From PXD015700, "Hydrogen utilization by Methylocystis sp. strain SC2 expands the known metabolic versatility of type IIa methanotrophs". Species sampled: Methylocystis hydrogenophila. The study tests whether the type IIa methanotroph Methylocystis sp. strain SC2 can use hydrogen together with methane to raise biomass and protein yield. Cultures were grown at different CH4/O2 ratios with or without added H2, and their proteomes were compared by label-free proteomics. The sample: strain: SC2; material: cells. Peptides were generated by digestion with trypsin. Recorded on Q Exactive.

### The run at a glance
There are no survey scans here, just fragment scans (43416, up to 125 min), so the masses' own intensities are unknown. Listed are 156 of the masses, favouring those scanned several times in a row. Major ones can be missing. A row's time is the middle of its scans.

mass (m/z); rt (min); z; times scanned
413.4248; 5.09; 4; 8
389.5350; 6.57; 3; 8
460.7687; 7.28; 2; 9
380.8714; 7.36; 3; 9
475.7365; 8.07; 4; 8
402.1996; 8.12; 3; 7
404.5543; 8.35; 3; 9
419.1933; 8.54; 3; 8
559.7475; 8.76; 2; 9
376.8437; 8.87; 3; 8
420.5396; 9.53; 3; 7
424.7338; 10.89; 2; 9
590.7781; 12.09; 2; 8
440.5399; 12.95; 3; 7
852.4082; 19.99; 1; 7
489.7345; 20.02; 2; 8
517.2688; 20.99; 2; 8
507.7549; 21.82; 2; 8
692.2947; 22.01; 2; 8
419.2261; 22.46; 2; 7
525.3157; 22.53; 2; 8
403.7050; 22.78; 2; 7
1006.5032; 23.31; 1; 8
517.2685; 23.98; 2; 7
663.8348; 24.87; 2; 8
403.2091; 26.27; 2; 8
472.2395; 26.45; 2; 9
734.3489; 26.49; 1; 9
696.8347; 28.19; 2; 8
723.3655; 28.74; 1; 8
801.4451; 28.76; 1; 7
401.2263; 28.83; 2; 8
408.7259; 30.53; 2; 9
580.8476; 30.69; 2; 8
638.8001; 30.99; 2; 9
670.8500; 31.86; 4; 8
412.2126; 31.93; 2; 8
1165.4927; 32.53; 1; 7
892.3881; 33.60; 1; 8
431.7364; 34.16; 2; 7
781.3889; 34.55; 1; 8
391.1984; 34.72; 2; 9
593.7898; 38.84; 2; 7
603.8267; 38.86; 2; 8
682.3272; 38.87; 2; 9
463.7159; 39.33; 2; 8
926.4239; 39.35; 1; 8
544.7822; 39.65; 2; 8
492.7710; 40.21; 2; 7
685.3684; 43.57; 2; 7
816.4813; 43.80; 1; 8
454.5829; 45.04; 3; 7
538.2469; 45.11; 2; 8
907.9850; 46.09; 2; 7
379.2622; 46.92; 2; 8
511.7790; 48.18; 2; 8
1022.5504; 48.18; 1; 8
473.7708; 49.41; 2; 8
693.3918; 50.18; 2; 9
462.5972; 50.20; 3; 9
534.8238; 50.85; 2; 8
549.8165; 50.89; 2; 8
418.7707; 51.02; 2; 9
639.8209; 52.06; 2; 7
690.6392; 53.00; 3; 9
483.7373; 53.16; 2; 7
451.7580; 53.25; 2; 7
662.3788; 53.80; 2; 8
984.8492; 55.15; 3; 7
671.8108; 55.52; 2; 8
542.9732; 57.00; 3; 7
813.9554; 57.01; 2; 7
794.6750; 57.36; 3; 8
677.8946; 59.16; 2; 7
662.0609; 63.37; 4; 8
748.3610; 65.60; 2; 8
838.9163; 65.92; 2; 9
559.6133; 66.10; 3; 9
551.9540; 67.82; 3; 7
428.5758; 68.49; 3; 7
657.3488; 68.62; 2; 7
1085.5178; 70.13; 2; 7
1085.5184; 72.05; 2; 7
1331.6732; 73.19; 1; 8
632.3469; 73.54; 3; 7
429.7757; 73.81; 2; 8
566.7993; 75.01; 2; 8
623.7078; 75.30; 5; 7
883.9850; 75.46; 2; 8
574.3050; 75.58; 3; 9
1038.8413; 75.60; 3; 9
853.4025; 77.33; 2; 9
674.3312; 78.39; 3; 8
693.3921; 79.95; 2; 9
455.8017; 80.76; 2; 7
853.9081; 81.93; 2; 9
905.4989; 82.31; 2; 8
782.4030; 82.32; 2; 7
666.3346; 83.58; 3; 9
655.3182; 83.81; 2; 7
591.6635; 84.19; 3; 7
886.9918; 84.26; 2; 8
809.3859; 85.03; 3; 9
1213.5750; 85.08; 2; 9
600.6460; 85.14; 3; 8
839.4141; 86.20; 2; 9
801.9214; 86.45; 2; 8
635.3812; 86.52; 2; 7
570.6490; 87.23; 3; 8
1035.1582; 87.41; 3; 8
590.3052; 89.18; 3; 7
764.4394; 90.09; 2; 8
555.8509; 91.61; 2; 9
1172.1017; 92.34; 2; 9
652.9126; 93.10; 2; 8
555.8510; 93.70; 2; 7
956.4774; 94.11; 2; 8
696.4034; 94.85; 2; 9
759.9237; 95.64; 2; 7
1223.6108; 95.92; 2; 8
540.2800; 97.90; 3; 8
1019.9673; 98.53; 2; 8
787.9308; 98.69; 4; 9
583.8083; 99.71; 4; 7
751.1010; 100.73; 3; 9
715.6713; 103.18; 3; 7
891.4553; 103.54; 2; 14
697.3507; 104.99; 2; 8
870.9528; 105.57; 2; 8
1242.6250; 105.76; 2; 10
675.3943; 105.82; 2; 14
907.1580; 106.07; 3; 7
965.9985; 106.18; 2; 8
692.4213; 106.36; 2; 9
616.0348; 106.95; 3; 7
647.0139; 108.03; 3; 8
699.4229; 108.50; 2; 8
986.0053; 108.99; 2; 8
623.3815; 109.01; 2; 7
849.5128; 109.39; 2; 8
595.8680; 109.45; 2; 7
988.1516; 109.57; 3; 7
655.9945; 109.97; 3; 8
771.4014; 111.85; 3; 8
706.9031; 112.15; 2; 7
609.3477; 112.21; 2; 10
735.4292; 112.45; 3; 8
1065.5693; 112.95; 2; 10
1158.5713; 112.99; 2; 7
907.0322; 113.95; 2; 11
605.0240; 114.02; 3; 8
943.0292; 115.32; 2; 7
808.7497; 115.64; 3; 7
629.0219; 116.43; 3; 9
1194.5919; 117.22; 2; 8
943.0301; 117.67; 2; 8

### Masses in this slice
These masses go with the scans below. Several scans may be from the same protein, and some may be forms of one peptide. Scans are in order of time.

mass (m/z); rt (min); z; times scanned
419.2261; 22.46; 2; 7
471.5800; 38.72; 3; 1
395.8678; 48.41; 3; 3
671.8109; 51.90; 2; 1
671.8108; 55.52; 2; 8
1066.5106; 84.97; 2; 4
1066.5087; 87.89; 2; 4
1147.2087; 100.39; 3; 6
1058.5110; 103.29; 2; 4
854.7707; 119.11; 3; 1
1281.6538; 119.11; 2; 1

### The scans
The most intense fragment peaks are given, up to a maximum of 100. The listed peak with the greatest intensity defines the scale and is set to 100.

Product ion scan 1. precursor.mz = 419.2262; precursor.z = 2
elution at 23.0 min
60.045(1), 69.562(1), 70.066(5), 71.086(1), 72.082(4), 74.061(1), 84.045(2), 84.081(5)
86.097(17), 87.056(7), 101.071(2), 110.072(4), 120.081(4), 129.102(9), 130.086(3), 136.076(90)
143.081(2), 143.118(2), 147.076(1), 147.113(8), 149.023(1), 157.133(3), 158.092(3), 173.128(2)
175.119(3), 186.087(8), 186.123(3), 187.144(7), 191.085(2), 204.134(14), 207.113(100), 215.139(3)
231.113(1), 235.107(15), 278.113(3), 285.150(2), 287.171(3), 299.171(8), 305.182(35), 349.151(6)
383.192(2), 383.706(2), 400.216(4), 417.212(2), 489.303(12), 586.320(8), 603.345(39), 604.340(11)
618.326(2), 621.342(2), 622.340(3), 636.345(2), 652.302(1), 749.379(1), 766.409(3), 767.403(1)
Marked peaks:
Imm-T 74.061
Imm-K-NH3 84.081
Imm-L/I 86.097
Imm-N 87.056
y1-H2O 129.102
y1-NH3 130.086
Imm-Y 136.076
y1 147.113
int. NA-CO 158.092
int. NA 186.087
y2-H2O 186.123
int. IT-CO 187.144
y2 204.134
a2 207.113
int. IT 215.139
b2 235.107
int. YN 278.113
y3-H2O 287.171
int. NAI 299.171
y3 305.182
b3 349.151
y7²⁺ 383.706
int. NAIT 400.216
y5 489.303
y6-NH3 586.320
y6 603.345
y7-NH3 749.379
y7 766.409
Call: AYNAITGK
Confidence in the match: 99%
Protein: PQQ-dependent dehydrogenase, methanol/ethanol family (EHO51_16425, A0A3G8M8T1, Methylocystis rosea)

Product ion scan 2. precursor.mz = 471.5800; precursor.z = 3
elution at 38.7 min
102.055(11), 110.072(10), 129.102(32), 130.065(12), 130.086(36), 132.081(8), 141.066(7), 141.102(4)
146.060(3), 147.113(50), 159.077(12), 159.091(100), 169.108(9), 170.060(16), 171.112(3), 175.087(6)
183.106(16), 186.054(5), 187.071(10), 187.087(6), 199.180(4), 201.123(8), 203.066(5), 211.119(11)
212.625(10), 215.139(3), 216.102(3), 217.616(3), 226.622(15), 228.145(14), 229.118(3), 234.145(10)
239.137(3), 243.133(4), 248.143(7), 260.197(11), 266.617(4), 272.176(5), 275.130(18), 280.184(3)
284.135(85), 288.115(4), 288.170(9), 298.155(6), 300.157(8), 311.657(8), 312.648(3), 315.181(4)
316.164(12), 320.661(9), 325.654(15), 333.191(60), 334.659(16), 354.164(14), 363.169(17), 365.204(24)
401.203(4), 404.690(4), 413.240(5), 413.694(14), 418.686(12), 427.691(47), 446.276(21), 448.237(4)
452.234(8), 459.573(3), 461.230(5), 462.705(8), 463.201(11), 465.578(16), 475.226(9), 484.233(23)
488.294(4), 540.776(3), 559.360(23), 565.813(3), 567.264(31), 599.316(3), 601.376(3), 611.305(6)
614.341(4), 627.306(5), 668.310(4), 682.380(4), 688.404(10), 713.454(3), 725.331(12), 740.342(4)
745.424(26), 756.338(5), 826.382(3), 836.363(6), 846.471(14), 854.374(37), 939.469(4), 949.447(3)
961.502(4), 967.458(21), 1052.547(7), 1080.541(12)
Marked peaks:
Imm-E 102.055
Imm-H 110.072
y1-H2O 129.102
y1-NH3 130.086
int. TG-H2O 141.066
y1 147.113
int. TG 159.077
Imm-W 159.091
b3²⁺ 183.106
int. GE 187.071
int. SD 203.066
b2-NH3 211.119
int. EL-CO 215.139
b4-H2O²⁺ 217.616
b4²⁺ 226.622
b2 228.145
int. EL 243.133
b5-H2O²⁺ 275.130
y4²⁺ 280.184
b5²⁺ 284.135
int. GEL 300.157
y2-H2O 315.181
y2-NH3 316.164
b6-H2O²⁺ 325.654
y2 333.191
b6²⁺ 334.659
b7-H2O²⁺ 354.164
b7²⁺ 363.169
b3 365.204
int. TGEL 401.203
int. GELL 413.240
b8-H2O²⁺ 418.686
b8²⁺ 427.691
y3 446.276
b4 452.234
p-H2O³⁺ 465.578
b9-H2O²⁺ 475.226
b9²⁺ 484.233
b10²⁺ 540.776
y4 559.360
b5 567.264
b6 668.310
y5 688.404
b7 725.331
y6 745.424
a8 826.382
b8-H2O 836.363
y7 846.471
b8 854.374
a9 939.469
b9-H2O 949.447
y8 961.502
b9 967.458
a10 1052.547
b10 1080.541
Call: ARHSDTGELLWK
Confidence in the match: 99%
Protein: PQQ-dependent dehydrogenase, methanol/ethanol family (EHO51_16425, A0A3G8M8T1, Methylocystis rosea)

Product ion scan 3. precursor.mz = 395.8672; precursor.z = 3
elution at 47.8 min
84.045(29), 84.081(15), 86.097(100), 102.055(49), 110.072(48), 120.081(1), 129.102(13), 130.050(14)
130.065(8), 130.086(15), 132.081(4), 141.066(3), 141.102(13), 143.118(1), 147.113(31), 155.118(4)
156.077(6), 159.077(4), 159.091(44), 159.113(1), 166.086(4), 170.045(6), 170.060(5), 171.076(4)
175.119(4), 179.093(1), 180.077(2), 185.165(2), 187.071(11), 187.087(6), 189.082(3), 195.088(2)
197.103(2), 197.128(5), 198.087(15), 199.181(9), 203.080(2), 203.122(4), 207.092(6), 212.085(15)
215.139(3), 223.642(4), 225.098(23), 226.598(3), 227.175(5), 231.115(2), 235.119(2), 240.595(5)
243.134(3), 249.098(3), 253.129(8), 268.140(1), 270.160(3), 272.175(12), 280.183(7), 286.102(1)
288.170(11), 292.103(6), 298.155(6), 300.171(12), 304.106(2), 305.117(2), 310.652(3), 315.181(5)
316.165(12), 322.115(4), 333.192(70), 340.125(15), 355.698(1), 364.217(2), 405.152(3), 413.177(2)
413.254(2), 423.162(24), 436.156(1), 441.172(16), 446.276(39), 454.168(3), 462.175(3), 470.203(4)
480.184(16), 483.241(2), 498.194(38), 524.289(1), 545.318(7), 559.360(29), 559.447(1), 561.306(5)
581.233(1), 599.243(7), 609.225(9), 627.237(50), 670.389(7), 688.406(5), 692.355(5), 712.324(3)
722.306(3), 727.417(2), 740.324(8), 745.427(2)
Compared with scan 2, this peptide measures about 227.14 Da lighter. The peaks in common include that scan's y1, y2, y3, y4, y4²⁺, y5 and y6. Moved by the same mass: scan 2's b4 to 225.098 (b2 here), b5 to 340.125 (b3 here), b6 to 441.172 (b4 here), b7 to 498.194 (b5 here), b8 to 627.237 (b6 here).
Marked peaks:
Imm-E-H2O 84.045
Imm-K-NH3 84.081
Imm-L/I 86.097
Imm-E 102.055
Imm-H 110.072
y1-H2O 129.102
y1-NH3 130.086
int. TG-H2O 141.066
y1 147.113
int. TG 159.077
Imm-W 159.091
int. GE 187.071
a2 197.103
int. LL-CO 199.181
b4-H2O²⁺ 212.085
int. EL-CO 215.139
y3²⁺ 223.642
b2 225.098
int. LL 227.175
b5-H2O²⁺ 240.595
int. EL 243.134
int. LW-CO 272.175
y4²⁺ 280.183
int. LW 300.171
b6-H2O²⁺ 305.117
y2-H2O 315.181
y2-NH3 316.165
b3-H2O 322.115
y2 333.192
b3 340.125
a4 413.177
int. LLW 413.254
b4-H2O 423.162
b4 441.172
y3 446.276
a5 470.203
b5-H2O 480.184
b5 498.194
y4 559.360
a6 599.243
b6-H2O 609.225
b6 627.237
y5-H2O 670.389
y5 688.406
a7 712.324
b7-H2O 722.306
y6-H2O 727.417
b7 740.324
y6 745.427
Call: HSDTGELLWK
Confidence in the match: 99%
Protein: PQQ-dependent dehydrogenase, methanol/ethanol family (EHO51_16425, A0A3G8M8T1, Methylocystis rosea)

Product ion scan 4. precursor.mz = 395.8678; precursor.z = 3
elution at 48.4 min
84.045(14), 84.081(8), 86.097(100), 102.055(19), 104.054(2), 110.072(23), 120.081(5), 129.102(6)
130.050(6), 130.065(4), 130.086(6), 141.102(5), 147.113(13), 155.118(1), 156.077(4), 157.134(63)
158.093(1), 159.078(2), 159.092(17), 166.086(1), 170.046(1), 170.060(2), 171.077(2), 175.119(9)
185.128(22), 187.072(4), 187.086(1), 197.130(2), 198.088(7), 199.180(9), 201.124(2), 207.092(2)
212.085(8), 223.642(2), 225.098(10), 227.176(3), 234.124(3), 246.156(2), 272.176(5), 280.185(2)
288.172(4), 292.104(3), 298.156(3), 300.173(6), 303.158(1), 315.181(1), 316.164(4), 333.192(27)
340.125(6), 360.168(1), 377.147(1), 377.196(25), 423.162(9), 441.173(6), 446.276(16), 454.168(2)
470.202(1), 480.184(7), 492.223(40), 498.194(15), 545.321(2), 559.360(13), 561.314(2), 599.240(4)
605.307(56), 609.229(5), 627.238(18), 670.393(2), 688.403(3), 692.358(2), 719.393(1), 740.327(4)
The same precursor as scan 3. Shared peaks include that scan's b7, y1, y2, y3, y3²⁺, y4, y4²⁺ and y5.
Marked peaks:
Imm-E-H2O 84.045
Imm-K-NH3 84.081
Imm-L/I 86.097
Imm-E 102.055
Imm-H 110.072
y1-H2O 129.102
y1-NH3 130.086
y1 147.113
int. TG 159.078
Imm-W 159.092
int. GE 187.072
int. LL-CO 199.180
b4-H2O²⁺ 212.085
y3²⁺ 223.642
b2 225.098
int. LL 227.176
int. LW-CO 272.176
y4²⁺ 280.185
int. LW 300.173
y2-H2O 315.181
y2-NH3 316.164
y2 333.192
b3 340.125
b4-H2O 423.162
b4 441.173
y3 446.276
a5 470.202
b5-H2O 480.184
b5 498.194
y4 559.360
a6 599.240
b6-H2O 609.229
b6 627.238
y5-H2O 670.393
y5 688.403
b7 740.327
Call: HSDTGELLWK
Confidence in the match: 99%
Protein: PQQ-dependent dehydrogenase, methanol/ethanol family (EHO51_16425, A0A3G8M8T1, Methylocystis rosea)

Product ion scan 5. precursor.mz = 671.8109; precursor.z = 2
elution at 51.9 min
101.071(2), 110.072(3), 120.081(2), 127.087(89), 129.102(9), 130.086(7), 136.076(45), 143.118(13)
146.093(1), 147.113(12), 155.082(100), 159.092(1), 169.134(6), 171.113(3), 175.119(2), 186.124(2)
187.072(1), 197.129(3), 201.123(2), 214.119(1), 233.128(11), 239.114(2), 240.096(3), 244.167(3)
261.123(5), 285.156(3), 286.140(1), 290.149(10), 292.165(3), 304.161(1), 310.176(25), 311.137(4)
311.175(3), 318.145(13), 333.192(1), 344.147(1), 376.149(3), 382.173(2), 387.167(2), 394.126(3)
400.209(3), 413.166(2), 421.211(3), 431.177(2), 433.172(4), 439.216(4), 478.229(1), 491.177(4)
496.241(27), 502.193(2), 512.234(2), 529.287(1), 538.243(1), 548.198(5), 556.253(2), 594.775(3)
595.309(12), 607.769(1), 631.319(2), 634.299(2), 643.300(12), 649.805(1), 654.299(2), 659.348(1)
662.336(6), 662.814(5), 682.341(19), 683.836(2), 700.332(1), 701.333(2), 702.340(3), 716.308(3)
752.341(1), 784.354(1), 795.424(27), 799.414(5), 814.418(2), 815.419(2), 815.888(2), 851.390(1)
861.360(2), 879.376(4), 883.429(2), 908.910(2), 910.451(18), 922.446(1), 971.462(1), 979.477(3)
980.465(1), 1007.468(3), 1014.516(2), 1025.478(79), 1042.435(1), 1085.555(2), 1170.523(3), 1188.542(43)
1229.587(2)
Marked peaks:
a2 127.087
y1-H2O 129.102
y1-NH3 130.086
Imm-Y 136.076
y1 147.113
b2 155.082
int. GE 187.072
int. LS 201.123
int. PY-CO 233.128
int. PY 261.123
int. VGE 286.140
a3 290.149
y2-H2O 292.165
y2 310.176
b3 318.145
int. DDL 344.147
int. PYD 376.149
int. YDD 394.126
y3-H2O 421.211
int. DDLS 431.177
b4 433.172
y3 439.216
y4-H2O 478.229
int. PYDD 491.177
y4 496.241
b5 548.198
y10²⁺ 594.775
y5 595.309
y11-H2O²⁺ 634.299
y11²⁺ 643.300
y6 682.341
y7 795.424
y8 910.451
y9-H2O 1007.468
y9 1025.478
y10-H2O 1170.523
y10 1188.542
Call: GPYDDLSVGEYK
Confidence in the match: 99%
Protein: PQQ-dependent dehydrogenase, methanol/ethanol family (EHO51_16425, A0A3G8M8T1, Methylocystis rosea)
Likely co-fragmented peptide: GINVYTHGEMLPAHSYPK/3 at m/z 672.00, with b2 171.113, y2 244.167, b3 285.156, y5 631.319, y7 799.414, b9 971.462

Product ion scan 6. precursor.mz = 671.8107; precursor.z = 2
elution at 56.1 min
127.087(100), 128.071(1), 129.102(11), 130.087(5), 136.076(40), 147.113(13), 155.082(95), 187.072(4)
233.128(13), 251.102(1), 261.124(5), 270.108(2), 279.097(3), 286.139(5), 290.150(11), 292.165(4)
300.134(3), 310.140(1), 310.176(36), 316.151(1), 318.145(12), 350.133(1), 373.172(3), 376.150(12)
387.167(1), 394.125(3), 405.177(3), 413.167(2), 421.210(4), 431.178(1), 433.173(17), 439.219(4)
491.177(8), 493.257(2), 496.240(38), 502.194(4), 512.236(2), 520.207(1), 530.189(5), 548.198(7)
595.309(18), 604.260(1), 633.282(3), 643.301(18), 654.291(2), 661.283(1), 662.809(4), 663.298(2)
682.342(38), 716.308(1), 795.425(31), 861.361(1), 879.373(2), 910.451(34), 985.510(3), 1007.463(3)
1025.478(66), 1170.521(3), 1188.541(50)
Same precursor as scan 5, but 4 min later. Recurring here: that scan's y4, y5, y6, y7, y8, y9, y10 and y11²⁺.
Marked peaks:
a2 127.087
y1-H2O 129.102
y1-NH3 130.087
Imm-Y 136.076
y1 147.113
b2 155.082
int. GE 187.072
int. PY-CO 233.128
int. YD-CO 251.102
int. PY 261.124
int. YD 279.097
int. VGE 286.139
a3 290.150
y2-H2O 292.165
b3-H2O 300.134
y2 310.176
int. DLS 316.151
b3 318.145
int. GEY 350.133
int. SVGE 373.172
int. PYD 376.150
int. YDD 394.125
a4 405.177
y3-H2O 421.210
int. DDLS 431.178
b4 433.173
y3 439.219
int. PYDD 491.177
y4 496.240
a5 520.207
b5-H2O 530.189
b5 548.198
y5 595.309
int. PYDDL 604.260
y11²⁺ 643.301
b6 661.283
p-H2O²⁺ 662.809
p-NH3²⁺ 663.298
y6 682.342
y7 795.425
y8 910.451
y9-H2O 1007.463
y9 1025.478
y10-H2O 1170.521
y10 1188.541
Call: GPYDDLSVGEYK
Confidence in the match: 99%
Protein: PQQ-dependent dehydrogenase, methanol/ethanol family (EHO51_16425, A0A3G8M8T1, Methylocystis rosea)

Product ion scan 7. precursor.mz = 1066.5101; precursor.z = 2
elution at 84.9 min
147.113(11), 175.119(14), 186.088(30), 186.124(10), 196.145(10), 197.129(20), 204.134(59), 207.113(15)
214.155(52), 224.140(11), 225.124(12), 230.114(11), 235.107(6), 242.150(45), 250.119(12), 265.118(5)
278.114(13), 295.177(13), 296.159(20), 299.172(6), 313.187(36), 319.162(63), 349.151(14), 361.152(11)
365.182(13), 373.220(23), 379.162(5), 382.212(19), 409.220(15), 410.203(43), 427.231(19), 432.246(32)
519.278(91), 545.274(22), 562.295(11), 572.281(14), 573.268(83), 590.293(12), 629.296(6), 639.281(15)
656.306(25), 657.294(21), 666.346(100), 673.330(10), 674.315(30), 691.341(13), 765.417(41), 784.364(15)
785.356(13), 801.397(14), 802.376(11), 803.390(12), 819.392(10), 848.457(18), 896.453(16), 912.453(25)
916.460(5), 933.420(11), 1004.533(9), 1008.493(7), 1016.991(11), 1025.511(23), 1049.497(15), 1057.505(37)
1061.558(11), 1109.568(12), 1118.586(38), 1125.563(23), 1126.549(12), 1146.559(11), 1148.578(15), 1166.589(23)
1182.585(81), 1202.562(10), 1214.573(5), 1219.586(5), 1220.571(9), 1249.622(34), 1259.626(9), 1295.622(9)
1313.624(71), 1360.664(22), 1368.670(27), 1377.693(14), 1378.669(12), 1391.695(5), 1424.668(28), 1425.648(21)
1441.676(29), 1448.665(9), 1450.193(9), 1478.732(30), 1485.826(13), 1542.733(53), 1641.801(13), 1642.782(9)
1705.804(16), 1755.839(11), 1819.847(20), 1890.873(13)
Marked peaks:
y1 147.113
int. AN 186.088
y2-H2O 186.124
y2 204.134
int. FS-CO 207.113
a2 214.155
b2-H2O 224.140
b2-NH3 225.124
int. TQ 230.114
int. FS 235.107
b2 242.150
int. NY-CO 250.119
int. YT 265.118
int. NY 278.114
b3-H2O 295.177
b3-NH3 296.159
int. LAN 299.172
b3 313.187
y3 319.162
int. ANY 349.151
int. TQM 361.152
int. NYT 379.162
b4-H2O 409.220
b4-NH3 410.203
b4 427.231
y4 432.246
y5 519.278
a5 562.295
b5-H2O 572.281
b5-NH3 573.268
b5 590.293
y6 666.346
b6-H2O 673.330
b6-NH3 674.315
b6 691.341
y7 765.417
b7-H2O 801.397
b7-NH3 802.376
y8-CH4SO 848.457
y8 912.453
b8-NH3 933.420
p-H2O²⁺ 1057.505
y11-CH4SO 1061.558
y12-CH4SO 1118.586
y11 1125.563
y12 1182.585
b12-H2O 1202.562
b12 1220.571
y13-CH4SO 1249.622
y13-H2O 1295.622
y13 1313.624
y14-CH4SO 1377.693
y14-NH3 1424.668
y14 1441.676
b14-H2O 1448.665
y15-CH4SO 1478.732
y15 1542.733
y16-CH4SO 1641.801
y16 1705.804
y17-CH4SO 1755.839
y17 1819.847
y18 1890.873
Call: QLANYTQMGGGVM[+15.9949]VFSLDGK
Confidence in the match: 99%
Protein: PQQ-dependent dehydrogenase, methanol/ethanol family (EHO51_16425, A0A3G8M8T1, Methylocystis rosea)

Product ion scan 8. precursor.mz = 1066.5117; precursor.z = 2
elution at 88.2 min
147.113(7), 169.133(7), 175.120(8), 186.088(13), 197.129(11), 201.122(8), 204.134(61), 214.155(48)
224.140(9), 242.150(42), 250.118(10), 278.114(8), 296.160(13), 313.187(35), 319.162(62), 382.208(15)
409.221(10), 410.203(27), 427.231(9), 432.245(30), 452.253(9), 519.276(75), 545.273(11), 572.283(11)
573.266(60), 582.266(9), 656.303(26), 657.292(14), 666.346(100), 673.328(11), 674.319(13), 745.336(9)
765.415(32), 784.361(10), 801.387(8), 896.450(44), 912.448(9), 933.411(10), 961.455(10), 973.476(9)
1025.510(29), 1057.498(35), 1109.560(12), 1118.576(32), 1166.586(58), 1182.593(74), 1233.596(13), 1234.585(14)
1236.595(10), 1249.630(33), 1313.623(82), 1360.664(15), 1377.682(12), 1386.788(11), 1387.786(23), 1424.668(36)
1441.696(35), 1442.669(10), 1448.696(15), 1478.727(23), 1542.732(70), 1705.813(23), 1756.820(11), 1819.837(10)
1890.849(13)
The same precursor as scan 7, but 3 min later. A modification may sit on another residue here, which would move the fragments between the two sites. Shared peaks include scan 7's y3, y4, y5, y6, y7, y13, y15 and y17.
Marked peaks:
y1 147.113
int. AN 186.088
int. SL 201.122
y2 204.134
a2 214.155
b2-H2O 224.140
b2 242.150
int. NY-CO 250.118
int. NY 278.114
b3-NH3 296.160
b3 313.187
y3 319.162
b4-H2O 409.221
b4-NH3 410.203
b4 427.231
y4 432.245
y5 519.276
b5-H2O 572.283
b5-NH3 573.266
y6 666.346
b6-H2O 673.328
b6-NH3 674.319
y7 765.415
b7-H2O 801.387
y8 896.450
p-H2O²⁺ 1057.498
y11 1109.560
y12 1166.586
y13-CH4SO 1249.630
y13 1313.623
y14-CH4SO 1377.682
y14-NH3 1424.668
y15-CH4SO 1478.727
y15 1542.732
y17 1819.837
Call: QLANYTQM[+15.9949]GGGVMVFSLDGK
Confidence in the match: 80%
Alternatives: QLANYTQMGGGVM[+15.9949]VFSLDGK [15%]
These differ only in where the modification sits.
Protein: PQQ-dependent dehydrogenase, methanol/ethanol family (EHO51_16425, A0A3G8M8T1, Methylocystis rosea)

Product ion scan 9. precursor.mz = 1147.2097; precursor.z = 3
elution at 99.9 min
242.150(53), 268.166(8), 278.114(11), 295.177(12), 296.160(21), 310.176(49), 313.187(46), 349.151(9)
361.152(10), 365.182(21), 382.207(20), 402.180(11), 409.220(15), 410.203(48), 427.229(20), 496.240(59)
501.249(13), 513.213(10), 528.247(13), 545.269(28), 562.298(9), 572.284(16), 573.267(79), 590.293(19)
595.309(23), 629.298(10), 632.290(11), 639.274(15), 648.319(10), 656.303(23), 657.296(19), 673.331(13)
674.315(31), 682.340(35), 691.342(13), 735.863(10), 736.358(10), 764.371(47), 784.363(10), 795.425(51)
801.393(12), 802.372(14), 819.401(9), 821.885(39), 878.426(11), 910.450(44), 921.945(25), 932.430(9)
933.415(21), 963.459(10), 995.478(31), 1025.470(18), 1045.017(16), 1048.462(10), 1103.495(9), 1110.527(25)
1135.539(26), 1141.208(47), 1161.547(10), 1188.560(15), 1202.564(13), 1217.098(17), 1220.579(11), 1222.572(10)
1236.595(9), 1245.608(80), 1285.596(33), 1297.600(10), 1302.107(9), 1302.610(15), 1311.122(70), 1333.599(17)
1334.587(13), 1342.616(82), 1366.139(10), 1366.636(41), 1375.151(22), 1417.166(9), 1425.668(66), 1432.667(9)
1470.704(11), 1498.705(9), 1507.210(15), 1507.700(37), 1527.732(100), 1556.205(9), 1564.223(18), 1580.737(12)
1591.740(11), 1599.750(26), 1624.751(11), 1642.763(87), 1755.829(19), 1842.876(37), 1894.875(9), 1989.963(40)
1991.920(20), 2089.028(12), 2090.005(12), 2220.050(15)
Compared with scan 5, the neutral mass is about 2097.00 Da heavier. The peaks in common include scan 5's y2, y4, y5, y6, y7, y8 and y9.
Marked peaks:
b2 242.150
int. NY 278.114
b3-H2O 295.177
b3-NH3 296.160
y2 310.176
b3 313.187
int. ANY 349.151
int. TQM 361.152
b4-H2O 409.220
b4-NH3 410.203
b4 427.229
y4 496.240
a5 562.298
b5-H2O 572.284
b5-NH3 573.267
b5 590.293
y5 595.309
b6-H2O 673.331
b6-NH3 674.315
y6 682.340
b6 691.342
y13²⁺ 735.863
y14²⁺ 764.371
y7 795.425
b7-H2O 801.393
b7-NH3 802.372
b7 819.401
y15²⁺ 821.885
y16²⁺ 878.426
y8 910.450
y17²⁺ 921.945
b8-H2O 932.430
b8-NH3 933.415
y18²⁺ 995.478
y9 1025.470
y19²⁺ 1045.017
b11-H2O 1103.495
y20²⁺ 1110.527
p-H2O³⁺ 1141.208
b12-H2O 1202.564
y23²⁺ 1217.098
b12 1220.579
y24-H2O²⁺ 1236.595
y24²⁺ 1245.608
y11 1285.596
y25-H2O²⁺ 1302.107
y25-NH3²⁺ 1302.610
y25²⁺ 1311.122
b13-H2O 1333.599
b13-NH3 1334.587
y12 1342.616
y26-H2O²⁺ 1366.139
y26-NH3²⁺ 1366.636
y26²⁺ 1375.151
y27-NH3²⁺ 1417.166
y27²⁺ 1425.668
b14-H2O 1432.667
y13 1470.704
y28-NH3²⁺ 1498.705
y28²⁺ 1507.210
y28²⁺ isotope 1507.700
y14 1527.732
y29²⁺ 1564.223
b15-NH3 1580.737
y30²⁺ 1599.750
y15-H2O 1624.751
y15 1642.763
y16 1755.829
y17 1842.876
b18-H2O 1894.875
y18 1989.963
y19 2089.028
y20 2220.050
Call: QLANYTQMGGGVMVFSLDGKGPYDDLSVGEYK
Confidence in the match: 99%
Protein: PQQ-dependent dehydrogenase, methanol/ethanol family (EHO51_16425, A0A3G8M8T1, Methylocystis rosea)

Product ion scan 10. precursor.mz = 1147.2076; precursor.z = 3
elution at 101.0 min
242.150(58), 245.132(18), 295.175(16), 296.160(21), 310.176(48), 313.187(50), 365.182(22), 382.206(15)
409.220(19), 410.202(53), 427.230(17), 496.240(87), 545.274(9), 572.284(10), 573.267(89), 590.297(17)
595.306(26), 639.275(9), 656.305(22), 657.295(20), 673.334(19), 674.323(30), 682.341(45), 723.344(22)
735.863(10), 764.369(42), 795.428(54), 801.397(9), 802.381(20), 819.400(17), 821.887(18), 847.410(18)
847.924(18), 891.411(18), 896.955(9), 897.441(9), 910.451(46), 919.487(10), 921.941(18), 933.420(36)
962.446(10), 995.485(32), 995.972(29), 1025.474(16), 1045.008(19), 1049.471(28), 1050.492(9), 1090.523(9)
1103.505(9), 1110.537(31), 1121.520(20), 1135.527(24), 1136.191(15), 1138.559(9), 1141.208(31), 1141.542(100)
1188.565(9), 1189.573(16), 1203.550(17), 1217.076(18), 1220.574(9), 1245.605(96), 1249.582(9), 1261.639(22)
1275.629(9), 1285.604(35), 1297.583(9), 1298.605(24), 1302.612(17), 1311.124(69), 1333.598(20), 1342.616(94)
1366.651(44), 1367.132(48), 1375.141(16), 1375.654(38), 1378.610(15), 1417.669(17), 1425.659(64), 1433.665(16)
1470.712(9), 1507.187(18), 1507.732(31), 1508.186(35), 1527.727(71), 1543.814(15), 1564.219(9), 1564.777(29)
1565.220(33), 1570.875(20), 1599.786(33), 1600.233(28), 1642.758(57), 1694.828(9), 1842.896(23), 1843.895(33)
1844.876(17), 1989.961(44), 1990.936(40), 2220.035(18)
Same precursor as scan 9. Shared peaks include that scan's y20²⁺, y23²⁺, y24²⁺, y25²⁺, y26²⁺, y27²⁺, y28²⁺ and y29²⁺.
Marked peaks:
b2 242.150
b3-H2O 295.175
b3-NH3 296.160
y2 310.176
b3 313.187
b4-H2O 409.220
b4-NH3 410.202
b4 427.230
y4 496.240
b5-H2O 572.284
b5-NH3 573.267
b5 590.297
y5 595.306
b6-H2O 673.334
b6-NH3 674.323
y6 682.341
y13²⁺ 735.863
y14²⁺ 764.369
y7 795.428
b7-H2O 801.397
b7-NH3 802.381
b7 819.400
y15²⁺ 821.887
y8 910.451
y17²⁺ 921.941
b8-NH3 933.420
y18²⁺ 995.485
y9 1025.474
y19²⁺ 1045.008
b11-H2O 1103.505
y20²⁺ 1110.537
b11 1121.520
p-H2O³⁺ 1141.208
p-NH3³⁺ 1141.542
y10 1188.565
b12-NH3 1203.550
y23²⁺ 1217.076
b12 1220.574
y24²⁺ 1245.605
y11 1285.604
y25-NH3²⁺ 1302.612
y25²⁺ 1311.124
b13-H2O 1333.598
y12 1342.616
y26-NH3²⁺ 1366.651
y26²⁺ 1375.141
y26²⁺ isotope 1375.654
y27²⁺ 1425.659
b14-NH3 1433.665
y13 1470.712
y28²⁺ 1507.187
y14 1527.727
y29²⁺ 1564.219
y15 1642.758
y17 1842.896
y17 isotope 1843.895
y18 1989.961
y20 2220.035
Call: QLANYTQMGGGVMVFSLDGKGPYDDLSVGEYK
Confidence in the match: 99%
Protein: PQQ-dependent dehydrogenase, methanol/ethanol family (EHO51_16425, A0A3G8M8T1, Methylocystis rosea)

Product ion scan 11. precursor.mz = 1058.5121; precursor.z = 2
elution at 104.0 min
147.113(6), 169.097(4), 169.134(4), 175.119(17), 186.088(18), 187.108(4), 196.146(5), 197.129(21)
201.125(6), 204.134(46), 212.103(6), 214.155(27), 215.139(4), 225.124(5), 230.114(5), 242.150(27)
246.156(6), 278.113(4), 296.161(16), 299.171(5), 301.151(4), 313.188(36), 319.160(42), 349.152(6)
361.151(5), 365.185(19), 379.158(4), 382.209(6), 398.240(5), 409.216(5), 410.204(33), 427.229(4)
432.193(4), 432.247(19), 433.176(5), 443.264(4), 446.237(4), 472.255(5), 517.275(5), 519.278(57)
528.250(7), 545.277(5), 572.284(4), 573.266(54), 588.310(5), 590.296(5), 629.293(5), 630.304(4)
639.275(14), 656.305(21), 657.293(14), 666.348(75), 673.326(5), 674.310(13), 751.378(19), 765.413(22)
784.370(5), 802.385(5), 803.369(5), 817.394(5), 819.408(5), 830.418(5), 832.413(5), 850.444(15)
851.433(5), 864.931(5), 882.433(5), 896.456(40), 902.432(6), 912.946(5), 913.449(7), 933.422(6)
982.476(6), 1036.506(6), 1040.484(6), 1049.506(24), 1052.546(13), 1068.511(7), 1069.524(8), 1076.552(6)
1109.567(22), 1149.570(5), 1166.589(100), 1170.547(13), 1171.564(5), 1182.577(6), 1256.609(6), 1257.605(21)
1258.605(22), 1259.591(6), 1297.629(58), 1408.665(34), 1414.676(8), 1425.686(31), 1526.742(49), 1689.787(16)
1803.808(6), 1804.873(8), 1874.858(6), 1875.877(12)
Against scan 7, this peptide measures about 16.00 Da lighter. Recurring here: scan 7's b5, y1, y2, y3, y4, y5, y6 and y7. Shifted by that mass: that scan's y8 to 896.456, y11 to 1109.567, y12 to 1166.589, y13 to 1297.629, y14 to 1425.686.
Marked peaks:
y1 147.113
int. AN 186.088
y2-NH3 187.108
int. SL 201.125
y2 204.134
int. TQ-H2O 212.103
a2 214.155
b2-NH3 225.124
int. TQ 230.114
b2 242.150
int. NY 278.113
b3-NH3 296.161
int. LAN 299.171
y3-H2O 301.151
b3 313.188
y3 319.160
int. ANY 349.152
b4-H2O 409.216
b4-NH3 410.204
b4 427.229
y4 432.247
y5 519.278
b5-H2O 572.284
b5-NH3 573.266
b5 590.296
y6 666.348
b6-H2O 673.326
b6-NH3 674.310
y7 765.413
b7-NH3 802.385
b7 819.408
y8 896.456
y17²⁺ 902.432
b8-NH3 933.422
p-H2O²⁺ 1049.506
y10 1052.546
y11 1109.567
y12-NH3 1149.570
y12 1166.589
y13 1297.629
y14-NH3 1408.665
y14 1425.686
y15 1526.742
y16 1689.787
y18 1874.858
y18 isotope 1875.877
Call: QLANYTQMGGGVMVFSLDGK
Confidence in the match: 99%
Protein: PQQ-dependent dehydrogenase, methanol/ethanol family (EHO51_16425, A0A3G8M8T1, Methylocystis rosea)

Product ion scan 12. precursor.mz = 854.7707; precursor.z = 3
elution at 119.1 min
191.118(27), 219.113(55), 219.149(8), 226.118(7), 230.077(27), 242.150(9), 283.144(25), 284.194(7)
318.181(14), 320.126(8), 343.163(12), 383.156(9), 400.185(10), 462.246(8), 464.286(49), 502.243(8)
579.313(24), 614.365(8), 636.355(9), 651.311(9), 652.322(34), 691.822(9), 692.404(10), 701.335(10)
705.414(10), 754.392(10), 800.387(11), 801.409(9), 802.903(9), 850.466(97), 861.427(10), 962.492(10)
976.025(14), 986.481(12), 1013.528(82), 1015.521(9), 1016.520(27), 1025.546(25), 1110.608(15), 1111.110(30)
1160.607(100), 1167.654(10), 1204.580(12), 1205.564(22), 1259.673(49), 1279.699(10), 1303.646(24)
Marked peaks:
a2 191.118
b2 219.113
b3 318.181
int. DGF 320.126
y4 464.286
y5 579.313
y6 692.404
b7-H2O 701.335
y8 850.466
b9 861.427
b10 962.492
y9 1013.528
y10 1160.607
b13 1204.580
y11 1259.673
b14 1303.646
Call: FAVWGGTAATAGNVVFYGTLDGFIK
Confidence in the match: 99%
Protein: PQQ-dependent dehydrogenase, methanol/ethanol family (EHO51_16425, A0A3G8M8T1, Methylocystis rosea)

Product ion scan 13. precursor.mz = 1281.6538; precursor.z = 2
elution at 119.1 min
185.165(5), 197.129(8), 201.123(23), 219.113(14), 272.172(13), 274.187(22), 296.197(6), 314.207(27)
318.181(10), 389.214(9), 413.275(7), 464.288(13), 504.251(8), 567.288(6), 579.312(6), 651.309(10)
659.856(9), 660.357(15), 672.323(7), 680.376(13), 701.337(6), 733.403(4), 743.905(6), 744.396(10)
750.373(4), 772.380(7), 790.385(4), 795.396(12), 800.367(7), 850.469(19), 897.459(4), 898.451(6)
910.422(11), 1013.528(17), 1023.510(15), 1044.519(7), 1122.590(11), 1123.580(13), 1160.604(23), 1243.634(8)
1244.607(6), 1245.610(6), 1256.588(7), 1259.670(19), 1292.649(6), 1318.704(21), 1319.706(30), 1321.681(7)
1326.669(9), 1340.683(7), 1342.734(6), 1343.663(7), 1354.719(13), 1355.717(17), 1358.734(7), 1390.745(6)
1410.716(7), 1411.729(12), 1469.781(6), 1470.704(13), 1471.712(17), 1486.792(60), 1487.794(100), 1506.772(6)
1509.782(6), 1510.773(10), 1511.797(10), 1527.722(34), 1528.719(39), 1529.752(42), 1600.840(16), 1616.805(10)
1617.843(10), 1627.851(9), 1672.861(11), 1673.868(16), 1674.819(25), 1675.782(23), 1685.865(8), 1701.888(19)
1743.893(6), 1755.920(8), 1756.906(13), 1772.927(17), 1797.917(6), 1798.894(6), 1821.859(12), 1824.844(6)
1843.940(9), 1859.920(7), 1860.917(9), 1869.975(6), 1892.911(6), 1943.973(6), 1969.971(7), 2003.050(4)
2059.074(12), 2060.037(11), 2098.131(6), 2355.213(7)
Same neutral mass as scan 12, at another charge and at about the same time. Recurring here: scan 12's b2, b3, y4, y5, y8, y9, y10 and y11.
Marked peaks:
b2 219.113
b3 318.181
y4 464.288
y5 579.312
b7-H2O 701.337
b8-H2O 772.380
b8 790.385
y8 850.469
y9 1013.528
y10 1160.604
y11 1259.670
y12 1358.734
y14-H2O 1511.797
y15 1600.840
y16 1701.888
y17-NH3 1755.920
y17 1772.927
y18 1843.940
y21 2059.074
Call: FAVWGGTAATAGNVVFYGTLDGFIK
Confidence in the match: 99%
Protein: PQQ-dependent dehydrogenase, methanol/ethanol family (EHO51_16425, A0A3G8M8T1, Methylocystis rosea)

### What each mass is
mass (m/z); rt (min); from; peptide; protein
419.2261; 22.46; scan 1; AYNAITGK; PQQ-dependent dehydrogenase, methanol/ethanol family (A0A3G8M8T1)
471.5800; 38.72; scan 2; ARHSDTGELLWK; PQQ-dependent dehydrogenase, methanol/ethanol family (A0A3G8M8T1)
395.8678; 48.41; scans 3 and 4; HSDTGELLWK; PQQ-dependent dehydrogenase, methanol/ethanol family (A0A3G8M8T1)
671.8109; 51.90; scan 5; GPYDDLSVGEYK; PQQ-dependent dehydrogenase, methanol/ethanol family (A0A3G8M8T1)
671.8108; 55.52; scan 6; GPYDDLSVGEYK; PQQ-dependent dehydrogenase, methanol/ethanol family (A0A3G8M8T1)
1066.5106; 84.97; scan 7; QLANYTQMGGGVM[+15.9949]VFSLDGK; PQQ-dependent dehydrogenase, methanol/ethanol family (A0A3G8M8T1)
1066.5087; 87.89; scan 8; QLANYTQM[+15.9949]GGGVMVFSLDGK (site uncertain); PQQ-dependent dehydrogenase, methanol/ethanol family (A0A3G8M8T1)
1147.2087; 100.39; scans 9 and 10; QLANYTQMGGGVMVFSLDGKGPYDDLSVGEYK; PQQ-dependent dehydrogenase, methanol/ethanol family (A0A3G8M8T1)
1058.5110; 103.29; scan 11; QLANYTQMGGGVMVFSLDGK; PQQ-dependent dehydrogenase, methanol/ethanol family (A0A3G8M8T1)
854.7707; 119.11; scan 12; FAVWGGTAATAGNVVFYGTLDGFIK; PQQ-dependent dehydrogenase, methanol/ethanol family (A0A3G8M8T1)
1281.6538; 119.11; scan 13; FAVWGGTAATAGNVVFYGTLDGFIK; PQQ-dependent dehydrogenase, methanol/ethanol family (A0A3G8M8T1)

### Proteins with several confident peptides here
- Scans 1, 2, 3, 4, 5, 6, 7, 8, 9, 10, 11, 12 and 13: 7 peptides of PQQ-dependent dehydrogenase, methanol/ethanol family (EHO51_16425, A0A3G8M8T1, Methylocystis rosea). These scans cover residues 484-491, 500-536 and 591-622 of its 624 residues.